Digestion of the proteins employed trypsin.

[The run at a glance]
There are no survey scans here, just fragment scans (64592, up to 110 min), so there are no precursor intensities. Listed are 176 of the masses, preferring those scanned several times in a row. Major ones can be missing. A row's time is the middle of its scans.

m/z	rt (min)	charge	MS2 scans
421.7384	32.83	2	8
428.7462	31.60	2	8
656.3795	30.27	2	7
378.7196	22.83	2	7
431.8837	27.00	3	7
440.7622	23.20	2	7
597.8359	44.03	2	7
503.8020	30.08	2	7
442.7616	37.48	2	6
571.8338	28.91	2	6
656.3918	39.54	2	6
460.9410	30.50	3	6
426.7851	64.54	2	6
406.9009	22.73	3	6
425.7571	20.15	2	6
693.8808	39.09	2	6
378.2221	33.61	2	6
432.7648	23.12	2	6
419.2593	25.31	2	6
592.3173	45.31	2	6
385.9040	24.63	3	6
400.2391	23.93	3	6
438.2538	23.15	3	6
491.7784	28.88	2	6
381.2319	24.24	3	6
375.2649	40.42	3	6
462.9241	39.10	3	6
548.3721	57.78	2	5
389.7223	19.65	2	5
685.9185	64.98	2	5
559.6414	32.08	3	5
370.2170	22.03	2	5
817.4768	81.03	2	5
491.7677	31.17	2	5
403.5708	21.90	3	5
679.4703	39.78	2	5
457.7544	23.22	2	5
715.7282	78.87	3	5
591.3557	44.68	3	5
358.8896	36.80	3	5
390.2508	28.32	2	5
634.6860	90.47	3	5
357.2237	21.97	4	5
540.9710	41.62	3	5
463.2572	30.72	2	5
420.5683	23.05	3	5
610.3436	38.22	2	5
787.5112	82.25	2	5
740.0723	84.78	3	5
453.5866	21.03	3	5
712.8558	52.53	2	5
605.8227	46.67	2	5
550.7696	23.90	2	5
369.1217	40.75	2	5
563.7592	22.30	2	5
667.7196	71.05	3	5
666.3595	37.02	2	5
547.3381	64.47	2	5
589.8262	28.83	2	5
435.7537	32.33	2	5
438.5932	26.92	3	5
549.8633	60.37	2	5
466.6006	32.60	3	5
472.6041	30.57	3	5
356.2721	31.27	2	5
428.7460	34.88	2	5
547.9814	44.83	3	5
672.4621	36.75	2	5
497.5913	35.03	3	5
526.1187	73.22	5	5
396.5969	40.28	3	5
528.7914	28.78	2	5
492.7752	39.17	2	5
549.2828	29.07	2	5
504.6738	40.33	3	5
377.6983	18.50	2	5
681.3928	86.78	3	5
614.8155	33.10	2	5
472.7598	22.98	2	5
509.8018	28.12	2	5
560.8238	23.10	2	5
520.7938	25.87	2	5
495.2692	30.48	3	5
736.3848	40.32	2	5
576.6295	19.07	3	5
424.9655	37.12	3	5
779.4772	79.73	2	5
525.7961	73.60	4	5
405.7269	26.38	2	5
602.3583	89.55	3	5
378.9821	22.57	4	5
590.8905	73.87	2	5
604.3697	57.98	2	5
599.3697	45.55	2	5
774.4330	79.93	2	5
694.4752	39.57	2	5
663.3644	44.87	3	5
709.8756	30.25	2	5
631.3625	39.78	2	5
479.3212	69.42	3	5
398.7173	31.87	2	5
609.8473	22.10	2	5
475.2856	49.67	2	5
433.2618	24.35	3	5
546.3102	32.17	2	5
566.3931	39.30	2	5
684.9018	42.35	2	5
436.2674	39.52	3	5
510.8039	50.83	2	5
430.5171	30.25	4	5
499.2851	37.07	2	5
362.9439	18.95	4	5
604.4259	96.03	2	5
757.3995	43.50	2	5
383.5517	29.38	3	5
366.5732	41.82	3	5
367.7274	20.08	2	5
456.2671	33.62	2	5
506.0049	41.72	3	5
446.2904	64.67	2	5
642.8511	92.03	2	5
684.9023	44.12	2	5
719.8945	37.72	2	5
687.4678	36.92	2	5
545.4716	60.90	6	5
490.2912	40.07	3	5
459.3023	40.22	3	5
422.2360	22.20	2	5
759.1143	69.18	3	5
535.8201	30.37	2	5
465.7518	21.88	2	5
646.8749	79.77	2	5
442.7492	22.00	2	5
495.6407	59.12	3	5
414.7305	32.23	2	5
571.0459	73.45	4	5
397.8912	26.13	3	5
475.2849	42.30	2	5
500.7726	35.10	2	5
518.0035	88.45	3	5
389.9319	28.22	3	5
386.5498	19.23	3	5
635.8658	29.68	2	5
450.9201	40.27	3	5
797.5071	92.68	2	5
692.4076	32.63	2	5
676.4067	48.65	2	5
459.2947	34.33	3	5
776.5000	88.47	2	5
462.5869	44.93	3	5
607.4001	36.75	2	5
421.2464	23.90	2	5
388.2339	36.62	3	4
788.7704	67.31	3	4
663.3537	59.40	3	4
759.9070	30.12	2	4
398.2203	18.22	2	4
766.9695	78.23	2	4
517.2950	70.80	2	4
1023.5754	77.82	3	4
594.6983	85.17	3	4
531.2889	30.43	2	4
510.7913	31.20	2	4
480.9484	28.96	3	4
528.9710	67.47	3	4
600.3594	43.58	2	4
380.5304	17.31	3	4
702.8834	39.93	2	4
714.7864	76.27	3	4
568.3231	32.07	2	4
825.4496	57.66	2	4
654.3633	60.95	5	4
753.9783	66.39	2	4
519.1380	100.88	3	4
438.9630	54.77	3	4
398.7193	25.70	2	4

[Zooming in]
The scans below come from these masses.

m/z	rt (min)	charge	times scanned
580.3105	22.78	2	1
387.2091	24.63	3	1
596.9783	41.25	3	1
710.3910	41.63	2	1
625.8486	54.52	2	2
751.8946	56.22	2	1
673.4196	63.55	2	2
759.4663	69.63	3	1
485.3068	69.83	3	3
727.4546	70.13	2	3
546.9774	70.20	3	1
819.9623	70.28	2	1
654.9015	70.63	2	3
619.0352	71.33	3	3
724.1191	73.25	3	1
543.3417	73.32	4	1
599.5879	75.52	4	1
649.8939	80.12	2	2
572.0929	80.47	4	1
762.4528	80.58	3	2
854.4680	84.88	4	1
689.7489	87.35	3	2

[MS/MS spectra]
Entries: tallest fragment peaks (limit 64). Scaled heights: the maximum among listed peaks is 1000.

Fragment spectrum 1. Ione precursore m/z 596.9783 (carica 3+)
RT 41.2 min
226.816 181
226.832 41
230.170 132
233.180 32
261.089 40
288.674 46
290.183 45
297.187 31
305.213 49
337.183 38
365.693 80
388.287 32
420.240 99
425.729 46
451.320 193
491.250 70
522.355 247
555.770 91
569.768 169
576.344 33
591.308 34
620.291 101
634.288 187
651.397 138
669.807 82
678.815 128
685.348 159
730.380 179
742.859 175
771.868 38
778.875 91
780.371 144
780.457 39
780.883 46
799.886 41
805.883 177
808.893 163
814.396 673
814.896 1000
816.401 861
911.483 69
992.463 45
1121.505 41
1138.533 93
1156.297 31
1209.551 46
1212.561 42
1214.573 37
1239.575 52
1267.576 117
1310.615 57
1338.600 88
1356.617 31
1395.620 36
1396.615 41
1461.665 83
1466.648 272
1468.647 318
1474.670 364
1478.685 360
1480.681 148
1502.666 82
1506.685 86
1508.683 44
Proposed sequence: (tmtpro)-DRNGMMEEAK(tmtpro) (near certain, 99%)
Interpreted peaks:
b2(2+) 288.674
intact tag 305.213
b3-NH3(2+) 337.183
b4-NH3(2+) 365.693
b1 420.240
y1 451.320
y2 522.355
b7(2+) 569.768
b2 576.344
p-NH3(3+) 591.308
b8(2+) 634.288
y3 651.397
b9(2+) 669.807
y9(2+) 685.348
b4-NH3 730.380
y5 911.483
b6-NH3 992.463
b7-NH3 1121.505
b7 1138.533
a8 1239.575
b8 1267.576
a9 1310.615
b9 1338.600

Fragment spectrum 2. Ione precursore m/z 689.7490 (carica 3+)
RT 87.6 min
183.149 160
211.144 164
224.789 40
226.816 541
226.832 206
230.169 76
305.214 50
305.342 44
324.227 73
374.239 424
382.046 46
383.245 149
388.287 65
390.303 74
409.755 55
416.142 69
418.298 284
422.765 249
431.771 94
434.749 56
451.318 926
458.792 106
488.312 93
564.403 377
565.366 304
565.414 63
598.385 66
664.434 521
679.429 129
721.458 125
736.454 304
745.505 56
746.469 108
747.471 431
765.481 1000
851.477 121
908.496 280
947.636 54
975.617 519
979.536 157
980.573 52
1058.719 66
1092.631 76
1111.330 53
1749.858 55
Proposed sequence: (tmtpro)-IFVTPIIAGN(deam)GDIK(tmtpro) (near certain, 99%)
Interpreted peaks:
internal PI-CO 183.149
internal PI 211.144
intact tag 305.214
internal PII 324.227
a1 390.303
b1 418.298
y1 451.318
y2 564.403
b2 565.366
b3 664.434
y3 679.429
y4 736.454
b4-H2O 747.471
b4 765.481
y5 851.477
y6 908.496
b6 975.617
y7 979.536

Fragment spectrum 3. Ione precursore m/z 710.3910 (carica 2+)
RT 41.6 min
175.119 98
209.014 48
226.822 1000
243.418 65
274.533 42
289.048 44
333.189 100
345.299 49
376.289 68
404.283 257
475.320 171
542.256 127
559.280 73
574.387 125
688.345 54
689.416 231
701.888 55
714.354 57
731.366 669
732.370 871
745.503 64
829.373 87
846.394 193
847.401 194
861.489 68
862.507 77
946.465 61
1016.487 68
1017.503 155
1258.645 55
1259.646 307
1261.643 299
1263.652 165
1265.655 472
Proposed sequence: (tmtpro)-VAVN(deam)ATPESAR (near certain, 99%)
Interpreted peaks:
y1 175.119
y3 333.189
a1 376.289
b1 404.283
b2 475.320
y5-NH3 542.256
y5 559.280
b3 574.387
b4 689.416
y7 731.366
y8-NH3 829.373
y8 846.394
y8 isotope 847.401
b6 861.489
y10 1016.487

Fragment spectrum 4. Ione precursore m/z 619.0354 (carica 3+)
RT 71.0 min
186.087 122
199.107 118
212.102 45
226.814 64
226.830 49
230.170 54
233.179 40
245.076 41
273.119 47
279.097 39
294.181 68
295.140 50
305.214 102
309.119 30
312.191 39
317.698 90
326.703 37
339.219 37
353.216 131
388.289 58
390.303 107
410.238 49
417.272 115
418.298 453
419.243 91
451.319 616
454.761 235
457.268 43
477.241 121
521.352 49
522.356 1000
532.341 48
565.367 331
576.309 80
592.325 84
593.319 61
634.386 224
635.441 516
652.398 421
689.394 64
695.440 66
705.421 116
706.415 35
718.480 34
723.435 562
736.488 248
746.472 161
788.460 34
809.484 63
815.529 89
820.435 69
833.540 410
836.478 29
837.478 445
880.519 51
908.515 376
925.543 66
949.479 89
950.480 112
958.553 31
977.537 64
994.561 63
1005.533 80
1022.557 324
Proposed sequence: (tmtpro)-IFSANANPTLAK(tmtpro) (near certain, 99%)
Interpreted peaks:
internal AN 186.087
internal PT 199.107
internal NP 212.102
internal SAN 273.119
internal PTL-H2O 294.181
intact tag 305.214
internal PTL 312.191
a1 390.303
y5(2+) 417.272
b1 418.298
y1 451.319
y2 522.356
b2 565.367
b3-H2O 634.386
y3 635.441
b3 652.398
a4 695.440
b4-H2O 705.421
y4-H2O 718.480
b4 723.435
y4 736.488
a5 809.484
y5-H2O 815.529
y5 833.540
b5 837.478
a6 880.519
b6 908.515
a7 994.561
b7-NH3 1005.533
b7 1022.557

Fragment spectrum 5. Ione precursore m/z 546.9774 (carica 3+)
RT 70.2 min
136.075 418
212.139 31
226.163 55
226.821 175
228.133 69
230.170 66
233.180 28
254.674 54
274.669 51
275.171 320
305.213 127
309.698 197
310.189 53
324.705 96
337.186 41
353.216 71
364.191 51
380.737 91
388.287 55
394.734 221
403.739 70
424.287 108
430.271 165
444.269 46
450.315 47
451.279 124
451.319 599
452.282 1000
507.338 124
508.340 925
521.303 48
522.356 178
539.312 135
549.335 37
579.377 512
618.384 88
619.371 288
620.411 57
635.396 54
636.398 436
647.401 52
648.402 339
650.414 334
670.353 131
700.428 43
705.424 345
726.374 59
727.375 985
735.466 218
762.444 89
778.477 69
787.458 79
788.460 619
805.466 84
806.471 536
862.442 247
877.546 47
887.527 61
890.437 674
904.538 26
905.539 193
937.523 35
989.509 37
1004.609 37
Proposed sequence: (tmtpro)-FSMGYVAGAK(tmtpro) (near certain, 99%)
Interpreted peaks:
Imm-Y 136.075
y1(2+) 226.163
internal VAG 228.133
intact tag 305.213
a1 424.287
y1 451.319
b1 452.282
b2-H2O 521.303
y2 522.356
b2 539.312
y3 579.377
y4 650.414
b3 670.353
b4 727.375
a5 862.442
b5 890.437
b6 989.509
Apparently also in the isolation window: (tmtpro)-FPVGTVVQGK(tmtpro) (3+), giving y2 508.340, b2 549.335, y3 636.398, b3 648.402, b4 705.424, y4 735.466, b5 806.471, b6 905.539, b7 1004.609

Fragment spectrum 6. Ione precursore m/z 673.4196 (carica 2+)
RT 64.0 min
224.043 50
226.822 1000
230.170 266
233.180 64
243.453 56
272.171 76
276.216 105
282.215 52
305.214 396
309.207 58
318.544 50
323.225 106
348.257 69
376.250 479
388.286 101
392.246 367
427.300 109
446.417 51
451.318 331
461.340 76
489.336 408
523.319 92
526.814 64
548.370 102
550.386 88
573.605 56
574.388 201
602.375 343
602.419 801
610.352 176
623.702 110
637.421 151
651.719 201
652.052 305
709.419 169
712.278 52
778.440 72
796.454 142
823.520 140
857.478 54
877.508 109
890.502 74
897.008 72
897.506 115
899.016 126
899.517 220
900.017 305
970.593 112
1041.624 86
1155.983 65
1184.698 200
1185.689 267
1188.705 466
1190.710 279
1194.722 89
Proposed sequence: (tmtpro)-AFSVSVK(tmtpro) (near certain, 99%)
Interpreted peaks:
intact tag 305.214
a1 348.257
b1 376.250
y1 451.318
b2 523.319
y2 550.386
b3 610.352
y3 637.421
b4 709.419
b5-H2O 778.440
b5 796.454
y5 823.520
b6-H2O 877.508
y6 970.593

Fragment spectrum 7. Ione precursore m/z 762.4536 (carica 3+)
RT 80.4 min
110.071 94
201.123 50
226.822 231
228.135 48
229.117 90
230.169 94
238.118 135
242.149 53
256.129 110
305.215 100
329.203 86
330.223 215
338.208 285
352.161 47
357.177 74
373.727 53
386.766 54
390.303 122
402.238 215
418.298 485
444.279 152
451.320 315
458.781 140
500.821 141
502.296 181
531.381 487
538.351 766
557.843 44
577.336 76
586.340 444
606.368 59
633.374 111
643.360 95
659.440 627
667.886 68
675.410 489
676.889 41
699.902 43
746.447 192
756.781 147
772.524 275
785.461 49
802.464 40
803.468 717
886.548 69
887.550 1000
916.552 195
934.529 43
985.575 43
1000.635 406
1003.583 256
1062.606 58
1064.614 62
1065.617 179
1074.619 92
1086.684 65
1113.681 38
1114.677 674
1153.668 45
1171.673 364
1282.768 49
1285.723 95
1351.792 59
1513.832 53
Proposed sequence: (tmtpro)-IIQIDINPASIGAHSK(tmtpro) (near certain, 99%)
Interpreted peaks:
Imm-H 110.071
internal SI 201.123
internal IN 228.135
internal ID 229.117
internal PAS-H2O 238.118
internal IQ 242.149
internal PAS 256.129
intact tag 305.215
y3-H2O(2+) 329.203
y3(2+) 338.208
internal QID 357.177
y4(2+) 373.727
a1 390.303
y5(2+) 402.238
b1 418.298
y1 451.320
y6(2+) 458.781
y7(2+) 502.296
b2 531.381
y2 538.351
y9-H2O(2+) 577.336
y9(2+) 586.340
y10(2+) 643.360
b3 659.440
y3 675.410
y11(2+) 699.902
y4 746.447
p-NH3(3+) 756.781
b4 772.524
y5-H2O 785.461
y5 803.468
b5 887.550
y6 916.552
y15(2+) 934.529
y7-H2O 985.575
b6 1000.635
y7 1003.583
y8 1074.619
a7 1086.684
b7 1114.677
y9-H2O 1153.668
y9 1171.673
b9 1282.768
y10 1285.723
b10-H2O 1351.792
y12 1513.832

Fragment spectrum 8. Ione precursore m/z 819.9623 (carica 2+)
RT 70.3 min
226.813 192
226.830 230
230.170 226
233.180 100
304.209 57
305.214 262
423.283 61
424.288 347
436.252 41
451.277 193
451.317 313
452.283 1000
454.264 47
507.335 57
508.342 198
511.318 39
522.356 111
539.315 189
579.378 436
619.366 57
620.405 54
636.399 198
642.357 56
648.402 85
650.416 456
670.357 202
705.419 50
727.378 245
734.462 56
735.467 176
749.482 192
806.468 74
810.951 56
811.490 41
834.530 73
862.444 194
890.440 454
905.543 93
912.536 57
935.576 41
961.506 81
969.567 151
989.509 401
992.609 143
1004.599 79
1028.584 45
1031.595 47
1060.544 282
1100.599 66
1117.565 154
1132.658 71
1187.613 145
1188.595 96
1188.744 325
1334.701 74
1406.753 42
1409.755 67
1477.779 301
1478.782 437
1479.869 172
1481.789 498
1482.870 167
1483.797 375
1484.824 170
The same neutral mass as scan 5, in a different charge state and at about the same time. Recurring here: scan 5's b3, b4, b5, b6, y1, y2, y3 and y4.
Proposed sequence: (tmtpro)-FSMGYVAGAK(tmtpro) (near certain, 99%)
Interpreted peaks:
intact tag 305.214
a1 424.288
y1 451.317
b1 452.283
a2 511.318
y2 522.356
b2 539.315
y3 579.378
a3 642.357
y4 650.416
b3 670.357
b4 727.378
y5 749.482
p-H2O(2+) 810.951
a5 862.444
b5 890.440
y6 912.536
a6 961.506
y7 969.567
b6 989.509
b7 1060.544
y8 1100.599
b8 1117.565
b9 1188.595
Apparently also in the isolation window: (tmtpro)-FPVGTVVQGK(tmtpro) (2+), giving y2 508.342, y3 636.399, b3 648.402, y4 735.467, b5 806.468, y5 834.530, b6 905.543, y7 992.609

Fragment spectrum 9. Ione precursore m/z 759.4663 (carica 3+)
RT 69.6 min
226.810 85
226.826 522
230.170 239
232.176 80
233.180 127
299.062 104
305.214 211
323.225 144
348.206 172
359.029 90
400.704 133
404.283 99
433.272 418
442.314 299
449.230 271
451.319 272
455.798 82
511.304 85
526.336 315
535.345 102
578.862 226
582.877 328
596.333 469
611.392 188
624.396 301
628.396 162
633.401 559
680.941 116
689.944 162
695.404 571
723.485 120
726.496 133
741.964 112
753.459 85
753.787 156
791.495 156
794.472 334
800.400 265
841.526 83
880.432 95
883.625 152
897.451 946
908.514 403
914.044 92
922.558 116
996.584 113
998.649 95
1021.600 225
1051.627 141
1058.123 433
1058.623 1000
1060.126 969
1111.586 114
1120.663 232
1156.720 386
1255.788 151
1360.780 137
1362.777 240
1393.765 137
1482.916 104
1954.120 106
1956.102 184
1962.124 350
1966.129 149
Proposed sequence: (tmtpro)-QYVVNLVSADK(tmtpro)K(tmtpro) (near certain, 99%)
Interpreted peaks:
intact tag 305.214
b1 433.272
y2(2+) 442.314
y1 451.319
y4-H2O(2+) 526.336
y4(2+) 535.345
y5(2+) 578.862
b2 596.333
y6(2+) 628.396
b3 695.404
y8(2+) 741.964
p-H2O(3+) 753.459
p-NH3(3+) 753.787
y9(2+) 791.495
b4 794.472
y2 883.625
b5 908.514
y11-NH3(2+) 914.044
y11(2+) 922.558
y3 998.649
b6 1021.600
b7 1120.663
y5 1156.720
y6 1255.788
b10 1393.765
y8 1482.916

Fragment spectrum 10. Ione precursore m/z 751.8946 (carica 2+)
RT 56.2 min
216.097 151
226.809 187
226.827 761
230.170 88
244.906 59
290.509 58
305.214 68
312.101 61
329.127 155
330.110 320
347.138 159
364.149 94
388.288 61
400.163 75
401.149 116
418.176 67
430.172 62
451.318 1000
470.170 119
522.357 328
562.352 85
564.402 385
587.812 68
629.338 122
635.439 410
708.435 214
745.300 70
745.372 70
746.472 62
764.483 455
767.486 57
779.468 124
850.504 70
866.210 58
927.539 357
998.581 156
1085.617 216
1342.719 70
Proposed sequence: QSMASAYEAIK(tmtpro) (near certain, 99%)
Interpreted peaks:
b2 216.097
intact tag 305.214
b3-H2O 329.127
b3-NH3 330.110
b3 347.138
internal AYE 364.149
b4-H2O 400.163
b4-NH3 401.149
b4 418.176
y1 451.318
y2 564.402
y3 635.439
y4-H2O 746.472
y4 764.483
y5 927.539
y6 998.581
y7 1085.617

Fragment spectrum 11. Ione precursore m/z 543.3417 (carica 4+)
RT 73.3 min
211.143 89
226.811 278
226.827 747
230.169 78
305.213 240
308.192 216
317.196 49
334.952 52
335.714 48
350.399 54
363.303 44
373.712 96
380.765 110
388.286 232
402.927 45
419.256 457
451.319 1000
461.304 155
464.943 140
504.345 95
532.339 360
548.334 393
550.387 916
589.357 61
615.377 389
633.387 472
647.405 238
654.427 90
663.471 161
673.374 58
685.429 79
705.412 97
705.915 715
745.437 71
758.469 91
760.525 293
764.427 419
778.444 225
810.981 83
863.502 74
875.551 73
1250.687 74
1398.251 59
Proposed sequence: (tmtpro)-NLTMVK(tmtpro)DPLVK(tmtpro) (near certain, 99%)
Interpreted peaks:
internal PL 211.143
intact tag 305.213
y4(2+) 380.765
b1 419.256
y1 451.319
a2 504.345
b2 532.339
internal K(tmtpro)D 548.334
y2 550.387
b3-H2O 615.377
b3 633.387
internal VK(tmtpro)D 647.405
y6(2+) 654.427
y3 663.471
b7(2+) 705.915
b8-H2O(2+) 745.437
internal K(tmtpro)DPL 758.469
y4 760.525
b4 764.427
internal MVK(tmtpro)D 778.444
b9(2+) 810.981
b5 863.502
y5 875.551

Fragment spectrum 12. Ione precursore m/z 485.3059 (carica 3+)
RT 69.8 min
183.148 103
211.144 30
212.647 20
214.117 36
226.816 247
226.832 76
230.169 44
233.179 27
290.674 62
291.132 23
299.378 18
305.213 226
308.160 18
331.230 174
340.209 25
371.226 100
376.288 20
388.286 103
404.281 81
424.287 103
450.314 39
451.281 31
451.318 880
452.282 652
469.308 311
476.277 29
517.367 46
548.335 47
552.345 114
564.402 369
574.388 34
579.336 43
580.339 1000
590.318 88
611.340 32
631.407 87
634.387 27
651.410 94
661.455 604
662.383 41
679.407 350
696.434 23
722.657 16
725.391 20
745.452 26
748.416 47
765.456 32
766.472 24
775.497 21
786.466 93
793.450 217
Proposed sequence: (tmtpro)-FQVNPLK(tmtpro) (near certain, 99%)
Interpreted peaks:
internal PL-CO 183.148
internal PL 211.144
internal VN 214.117
intact tag 305.213
y3(2+) 331.230
a1 424.287
y1 451.318
b1 452.282
a2 552.345
y2 564.402
b2 580.339
a3 651.410
y3 661.455
b3-NH3 662.383
b3 679.407
a4 765.456
y4 775.497
b4 793.450

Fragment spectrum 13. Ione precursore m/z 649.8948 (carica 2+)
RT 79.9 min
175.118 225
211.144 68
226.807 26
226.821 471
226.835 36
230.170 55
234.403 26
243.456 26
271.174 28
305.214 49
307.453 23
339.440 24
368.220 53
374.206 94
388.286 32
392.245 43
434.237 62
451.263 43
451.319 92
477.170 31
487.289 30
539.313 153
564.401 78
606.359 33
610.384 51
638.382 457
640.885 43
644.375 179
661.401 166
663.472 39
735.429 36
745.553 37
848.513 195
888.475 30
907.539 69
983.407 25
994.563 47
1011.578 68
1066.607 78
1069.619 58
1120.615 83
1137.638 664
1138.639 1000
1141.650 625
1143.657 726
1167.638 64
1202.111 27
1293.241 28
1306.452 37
Proposed sequence: (tmtpro)-SFVPLYIR (near certain, 99%)
Interpreted peaks:
y1 175.118
y2-NH3 271.174
intact tag 305.214
internal PLY 374.206
b1 392.245
y3-NH3 434.237
y3 451.263
internal PLYI 487.289
b2 539.313
a3 610.384
b3 638.382
p-H2O(2+) 640.885
y5-NH3 644.375
y5 661.401
b4 735.429
b5 848.513
y7 907.539
b6 1011.578

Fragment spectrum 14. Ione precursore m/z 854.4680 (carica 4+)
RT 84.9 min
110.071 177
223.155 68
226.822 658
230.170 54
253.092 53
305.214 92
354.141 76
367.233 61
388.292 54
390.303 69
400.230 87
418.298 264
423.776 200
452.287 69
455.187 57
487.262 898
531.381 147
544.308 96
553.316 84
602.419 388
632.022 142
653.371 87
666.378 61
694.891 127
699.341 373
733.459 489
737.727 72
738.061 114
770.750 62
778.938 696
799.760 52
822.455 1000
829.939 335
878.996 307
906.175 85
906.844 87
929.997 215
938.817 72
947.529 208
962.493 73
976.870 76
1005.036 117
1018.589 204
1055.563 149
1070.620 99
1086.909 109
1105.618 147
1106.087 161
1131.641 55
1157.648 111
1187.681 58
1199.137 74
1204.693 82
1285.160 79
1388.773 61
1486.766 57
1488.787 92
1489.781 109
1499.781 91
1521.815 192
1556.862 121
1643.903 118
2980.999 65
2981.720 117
Proposed sequence: (tmtpro)-ILAMLGDSVTTDHISPAGSIK(tmtpro)PDSPAGR (near certain, 99%)
Interpreted peaks:
Imm-H 110.071
internal DH 253.092
intact tag 305.214
internal TDH 354.141
a1 390.303
y4 400.230
b1 418.298
internal TTDH 455.187
y5 487.262
b2 531.381
b3 602.419
y16(3+) 632.022
y10(2+) 666.378
y11(2+) 694.891
y7 699.341
b4 733.459
y19(3+) 737.727
y19(3+) isotope 738.061
y20(3+) 770.750
y13(2+) 778.938
y21(3+) 799.760
y14(2+) 822.455
b13(2+) 829.939
y15(2+) 878.996
b21(3+) 906.175
b15(2+) 929.997
y16(2+) 947.529
b23(3+) 976.870
y17(2+) 1005.036
b7 1018.589
y18(2+) 1055.563
b8 1105.618
y19(2+) 1106.087
y8 1131.641
y21(2+) 1199.137
b9 1204.693
y23(2+) 1285.160
y11 1388.773
b12 1521.815
y13 1556.862
y14 1643.903

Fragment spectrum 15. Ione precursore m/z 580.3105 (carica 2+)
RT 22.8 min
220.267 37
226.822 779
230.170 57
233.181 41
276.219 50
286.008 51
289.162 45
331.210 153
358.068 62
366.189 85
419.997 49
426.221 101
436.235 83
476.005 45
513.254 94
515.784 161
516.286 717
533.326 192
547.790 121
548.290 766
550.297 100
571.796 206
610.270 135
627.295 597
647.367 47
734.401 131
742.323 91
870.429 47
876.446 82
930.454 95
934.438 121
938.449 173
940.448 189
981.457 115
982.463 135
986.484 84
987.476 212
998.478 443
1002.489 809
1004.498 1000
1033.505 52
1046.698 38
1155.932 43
Proposed sequence: (tmtpro)-IDNSHGGR (near certain, 99%)
Interpreted peaks:
y3 289.162
y4 426.221
b5(2+) 436.235
y5 513.254
b2 533.326
p-NH3(2+) 571.796
y6-NH3 610.270
y6 627.295
b3 647.367
b4 734.401
y7 742.323

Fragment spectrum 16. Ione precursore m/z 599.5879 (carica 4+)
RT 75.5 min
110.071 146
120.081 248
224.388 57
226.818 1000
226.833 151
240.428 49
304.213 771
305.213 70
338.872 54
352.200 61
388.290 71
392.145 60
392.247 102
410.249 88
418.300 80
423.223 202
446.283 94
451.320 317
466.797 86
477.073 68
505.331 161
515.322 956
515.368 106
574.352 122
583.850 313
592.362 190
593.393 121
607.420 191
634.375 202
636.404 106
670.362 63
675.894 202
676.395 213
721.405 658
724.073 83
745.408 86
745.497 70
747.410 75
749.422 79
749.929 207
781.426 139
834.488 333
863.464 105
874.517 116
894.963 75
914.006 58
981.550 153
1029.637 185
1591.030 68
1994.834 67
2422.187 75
Proposed sequence: (tmtpro)-SLSELFM(ox)THPPLDK(tmtpro)R (near certain, 99%)
Interpreted peaks:
Imm-H 110.071
Imm-F 120.081
y2(2+) 304.213
intact tag 305.213
b1 392.247
internal PPLD 423.223
y5(2+) 466.797
b2 505.331
y6(2+) 515.322
b3-H2O 574.352
y7(2+) 583.850
b3 592.362
y2 607.420
y8(2+) 634.375
b4 721.405
y10-CH4SO(2+) 749.422
y10(2+) 781.426
b5 834.488
b13(2+) 894.963
b6 981.550
y6 1029.637

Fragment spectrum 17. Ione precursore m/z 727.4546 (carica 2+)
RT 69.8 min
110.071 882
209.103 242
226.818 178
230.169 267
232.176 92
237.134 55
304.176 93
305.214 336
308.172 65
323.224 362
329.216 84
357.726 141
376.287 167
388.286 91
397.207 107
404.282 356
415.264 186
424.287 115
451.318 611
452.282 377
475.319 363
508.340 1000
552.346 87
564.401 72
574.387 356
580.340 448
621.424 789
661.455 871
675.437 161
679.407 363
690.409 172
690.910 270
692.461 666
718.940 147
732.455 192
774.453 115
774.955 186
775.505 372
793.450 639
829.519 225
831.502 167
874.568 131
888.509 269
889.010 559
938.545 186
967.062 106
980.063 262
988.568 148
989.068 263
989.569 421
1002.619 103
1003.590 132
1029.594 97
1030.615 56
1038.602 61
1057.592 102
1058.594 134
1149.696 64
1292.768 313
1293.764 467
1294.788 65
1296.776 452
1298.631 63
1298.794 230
The same neutral mass as scan 12, at another charge and at about the same time. Recurring here: scan 12's b1, b2, b3, b4, y1, y2 and y3.
Proposed sequence: (tmtpro)-FQVNPLK(tmtpro) (near certain, 99%)
Interpreted peaks:
intact tag 305.214
a1 424.287
y1 451.318
b1 452.282
a2 552.346
y2 564.401
b2 580.340
y3 661.455
b3 679.407
p-NH3(2+) 718.940
b4 793.450
y5 874.568
y6 1002.619
b6 1003.590

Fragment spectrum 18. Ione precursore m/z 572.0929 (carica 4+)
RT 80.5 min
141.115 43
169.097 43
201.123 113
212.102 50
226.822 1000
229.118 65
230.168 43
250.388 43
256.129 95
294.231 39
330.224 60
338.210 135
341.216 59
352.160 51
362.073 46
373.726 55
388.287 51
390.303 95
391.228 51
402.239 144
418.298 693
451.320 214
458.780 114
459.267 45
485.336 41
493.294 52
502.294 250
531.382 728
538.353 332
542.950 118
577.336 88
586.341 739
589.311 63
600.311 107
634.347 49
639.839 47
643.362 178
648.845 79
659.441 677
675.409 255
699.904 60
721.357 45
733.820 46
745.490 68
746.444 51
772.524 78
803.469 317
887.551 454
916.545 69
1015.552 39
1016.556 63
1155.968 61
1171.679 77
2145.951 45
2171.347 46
The same neutral mass as scan 7, at another charge and at about the same time. Shared peaks include scan 7's y5(2+), y6, y6(2+), y7(2+), y9, y9(2+), y10(2+) and y11(2+).
Proposed sequence: (tmtpro)-IIQIDINPASIGAHSK(tmtpro) (near certain, 99%)
Interpreted peaks:
internal PA 169.097
internal SI 201.123
internal NP 212.102
internal ID 229.118
internal PAS 256.129
y3(2+) 338.210
y4(2+) 373.726
a1 390.303
y9(3+) 391.228
y5(2+) 402.239
b1 418.298
y1 451.320
y6(2+) 458.780
y7-H2O(2+) 493.294
y7(2+) 502.294
b2 531.382
y2 538.353
y9-H2O(2+) 577.336
y9(2+) 586.341
y10(2+) 643.362
b3 659.441
y3 675.409
y11(2+) 699.904
y4 746.444
b4 772.524
y5 803.469
b5 887.551
y6 916.545
y9 1171.679

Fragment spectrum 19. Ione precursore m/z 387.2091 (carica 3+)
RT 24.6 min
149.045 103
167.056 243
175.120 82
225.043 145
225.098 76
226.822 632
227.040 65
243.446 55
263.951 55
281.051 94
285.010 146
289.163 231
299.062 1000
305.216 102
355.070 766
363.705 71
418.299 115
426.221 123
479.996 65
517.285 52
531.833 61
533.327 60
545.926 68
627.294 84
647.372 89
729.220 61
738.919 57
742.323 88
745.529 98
The same neutral mass as scan 15, in a different charge state, but 2 min later. Shared peaks include scan 15's b2, b3, y3, y4, y6 and y7.
Proposed sequence: (tmtpro)-IDNSHGGR (near certain, 99%)
Interpreted peaks:
y1 175.120
y3 289.163
intact tag 305.216
b1 418.299
y4 426.221
b2 533.327
y6 627.294
b3 647.372
y7 742.323

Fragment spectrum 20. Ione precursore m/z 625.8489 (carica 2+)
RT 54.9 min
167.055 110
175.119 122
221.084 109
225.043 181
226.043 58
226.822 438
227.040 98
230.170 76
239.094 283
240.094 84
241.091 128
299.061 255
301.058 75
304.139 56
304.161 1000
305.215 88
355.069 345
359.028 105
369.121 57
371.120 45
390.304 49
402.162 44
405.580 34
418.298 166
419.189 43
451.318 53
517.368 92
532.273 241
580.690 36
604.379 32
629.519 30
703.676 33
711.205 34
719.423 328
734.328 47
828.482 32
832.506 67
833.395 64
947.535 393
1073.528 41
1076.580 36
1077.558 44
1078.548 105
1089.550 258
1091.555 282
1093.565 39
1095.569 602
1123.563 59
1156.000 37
Proposed sequence: (tmtpro)-LVSN(deam)IDER (near certain, 98%)
Interpreted peaks:
y1 175.119
y2 304.161
intact tag 305.215
a1 390.304
y3-NH3 402.162
b1 418.298
y3 419.189
b2 517.368
y4 532.273
b4 719.423
y6 734.328
b5 832.506
y7 833.395
b6 947.535
b7 1076.580

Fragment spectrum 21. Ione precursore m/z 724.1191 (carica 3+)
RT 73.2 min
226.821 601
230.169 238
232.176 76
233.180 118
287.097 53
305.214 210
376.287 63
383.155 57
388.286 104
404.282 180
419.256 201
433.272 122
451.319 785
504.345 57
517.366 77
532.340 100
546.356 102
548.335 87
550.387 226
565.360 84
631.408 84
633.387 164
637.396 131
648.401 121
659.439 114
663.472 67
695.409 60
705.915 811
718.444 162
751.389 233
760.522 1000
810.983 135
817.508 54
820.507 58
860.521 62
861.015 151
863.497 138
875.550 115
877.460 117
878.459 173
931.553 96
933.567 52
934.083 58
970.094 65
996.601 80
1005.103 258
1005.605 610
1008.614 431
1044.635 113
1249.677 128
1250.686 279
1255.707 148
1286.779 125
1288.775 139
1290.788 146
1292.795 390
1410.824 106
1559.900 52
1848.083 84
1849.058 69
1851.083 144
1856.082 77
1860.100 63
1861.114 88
The same neutral mass as scan 11, in a different charge state and at about the same time. Recurring here: scan 11's b5, b7(2+), b9(2+), y1, y2, y3, y4 and y5.
Proposed sequence: (tmtpro)-NLTMVK(tmtpro)DPLVK(tmtpro) (near certain, 99%)
Interpreted peaks:
intact tag 305.214
b1 419.256
y1 451.319
a2 504.345
b2 532.340
y2 550.387
b3 633.387
b6(2+) 648.401
y3 663.472
b7(2+) 705.915
p-NH3(3+) 718.444
y4 760.522
b9(2+) 810.983
b10(2+) 860.521
b5 863.497
y5 875.550
b7 1410.824

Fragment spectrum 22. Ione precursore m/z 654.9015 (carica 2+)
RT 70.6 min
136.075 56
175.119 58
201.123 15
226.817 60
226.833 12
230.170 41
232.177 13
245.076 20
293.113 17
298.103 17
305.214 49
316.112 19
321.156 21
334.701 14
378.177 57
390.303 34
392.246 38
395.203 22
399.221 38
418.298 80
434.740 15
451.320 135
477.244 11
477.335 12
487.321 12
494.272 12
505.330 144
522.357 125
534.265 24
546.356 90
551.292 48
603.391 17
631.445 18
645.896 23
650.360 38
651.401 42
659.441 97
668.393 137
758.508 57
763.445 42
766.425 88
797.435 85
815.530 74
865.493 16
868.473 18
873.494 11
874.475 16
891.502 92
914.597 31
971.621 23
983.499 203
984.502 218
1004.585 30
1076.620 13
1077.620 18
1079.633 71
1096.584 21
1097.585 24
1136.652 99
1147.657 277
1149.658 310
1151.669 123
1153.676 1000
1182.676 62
Proposed sequence: (tmtpro)-LQLVGVGYR (near certain, 99%)
Interpreted peaks:
Imm-Y 136.075
y1 175.119
intact tag 305.214
y2-NH3 321.156
y3-NH3 378.177
a1 390.303
y3 395.203
b1 418.298
y4-NH3 477.244
y4 494.272
y5-NH3 534.265
b2 546.356
y5 551.292
a3 631.445
p-H2O(2+) 645.896
y6 650.360
b3 659.441
b4 758.508
y7 763.445
b5 815.530
y8-NH3 874.475
y8 891.502
b6 914.597
b7 971.621
Apparently also in the isolation window: (tmtpro)-SLYEADLVDEAK(tmtpro) (3+), giving y1 451.320, b2 505.330, y2 522.357, y3 651.401, b3 668.393, y4 766.425, b4 797.435, y5 865.493, b5 868.473, b6 983.499, b7 1096.584

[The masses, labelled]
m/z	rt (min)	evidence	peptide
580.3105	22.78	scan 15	(tmtpro)-IDNSHGGR
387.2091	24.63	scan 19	(tmtpro)-IDNSHGGR
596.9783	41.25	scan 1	(tmtpro)-DRNGMMEEAK(tmtpro)
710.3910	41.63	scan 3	(tmtpro)-VAVN(deam)ATPESAR
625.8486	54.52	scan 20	(tmtpro)-LVSN(deam)IDER
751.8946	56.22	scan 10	QSMASAYEAIK(tmtpro)
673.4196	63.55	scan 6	(tmtpro)-AFSVSVK(tmtpro)
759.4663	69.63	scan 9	(tmtpro)-QYVVNLVSADK(tmtpro)K(tmtpro)
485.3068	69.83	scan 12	(tmtpro)-FQVNPLK(tmtpro)
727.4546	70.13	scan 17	(tmtpro)-FQVNPLK(tmtpro)
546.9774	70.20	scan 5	(tmtpro)-FSMGYVAGAK(tmtpro)
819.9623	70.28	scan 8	(tmtpro)-FSMGYVAGAK(tmtpro)
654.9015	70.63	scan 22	(tmtpro)-LQLVGVGYR
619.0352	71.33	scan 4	(tmtpro)-IFSANANPTLAK(tmtpro)
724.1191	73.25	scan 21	(tmtpro)-NLTMVK(tmtpro)DPLVK(tmtpro)
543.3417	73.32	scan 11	(tmtpro)-NLTMVK(tmtpro)DPLVK(tmtpro)
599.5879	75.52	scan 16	(tmtpro)-SLSELFM(ox)THPPLDK(tmtpro)R
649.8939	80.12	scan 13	(tmtpro)-SFVPLYIR
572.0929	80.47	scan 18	(tmtpro)-IIQIDINPASIGAHSK(tmtpro)
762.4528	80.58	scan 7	(tmtpro)-IIQIDINPASIGAHSK(tmtpro)
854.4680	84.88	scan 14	(tmtpro)-ILAMLGDSVTTDHISPAGSIK(tmtpro)PDSPAGR
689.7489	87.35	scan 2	(tmtpro)-IFVTPIIAGN(deam)GDIK(tmtpro)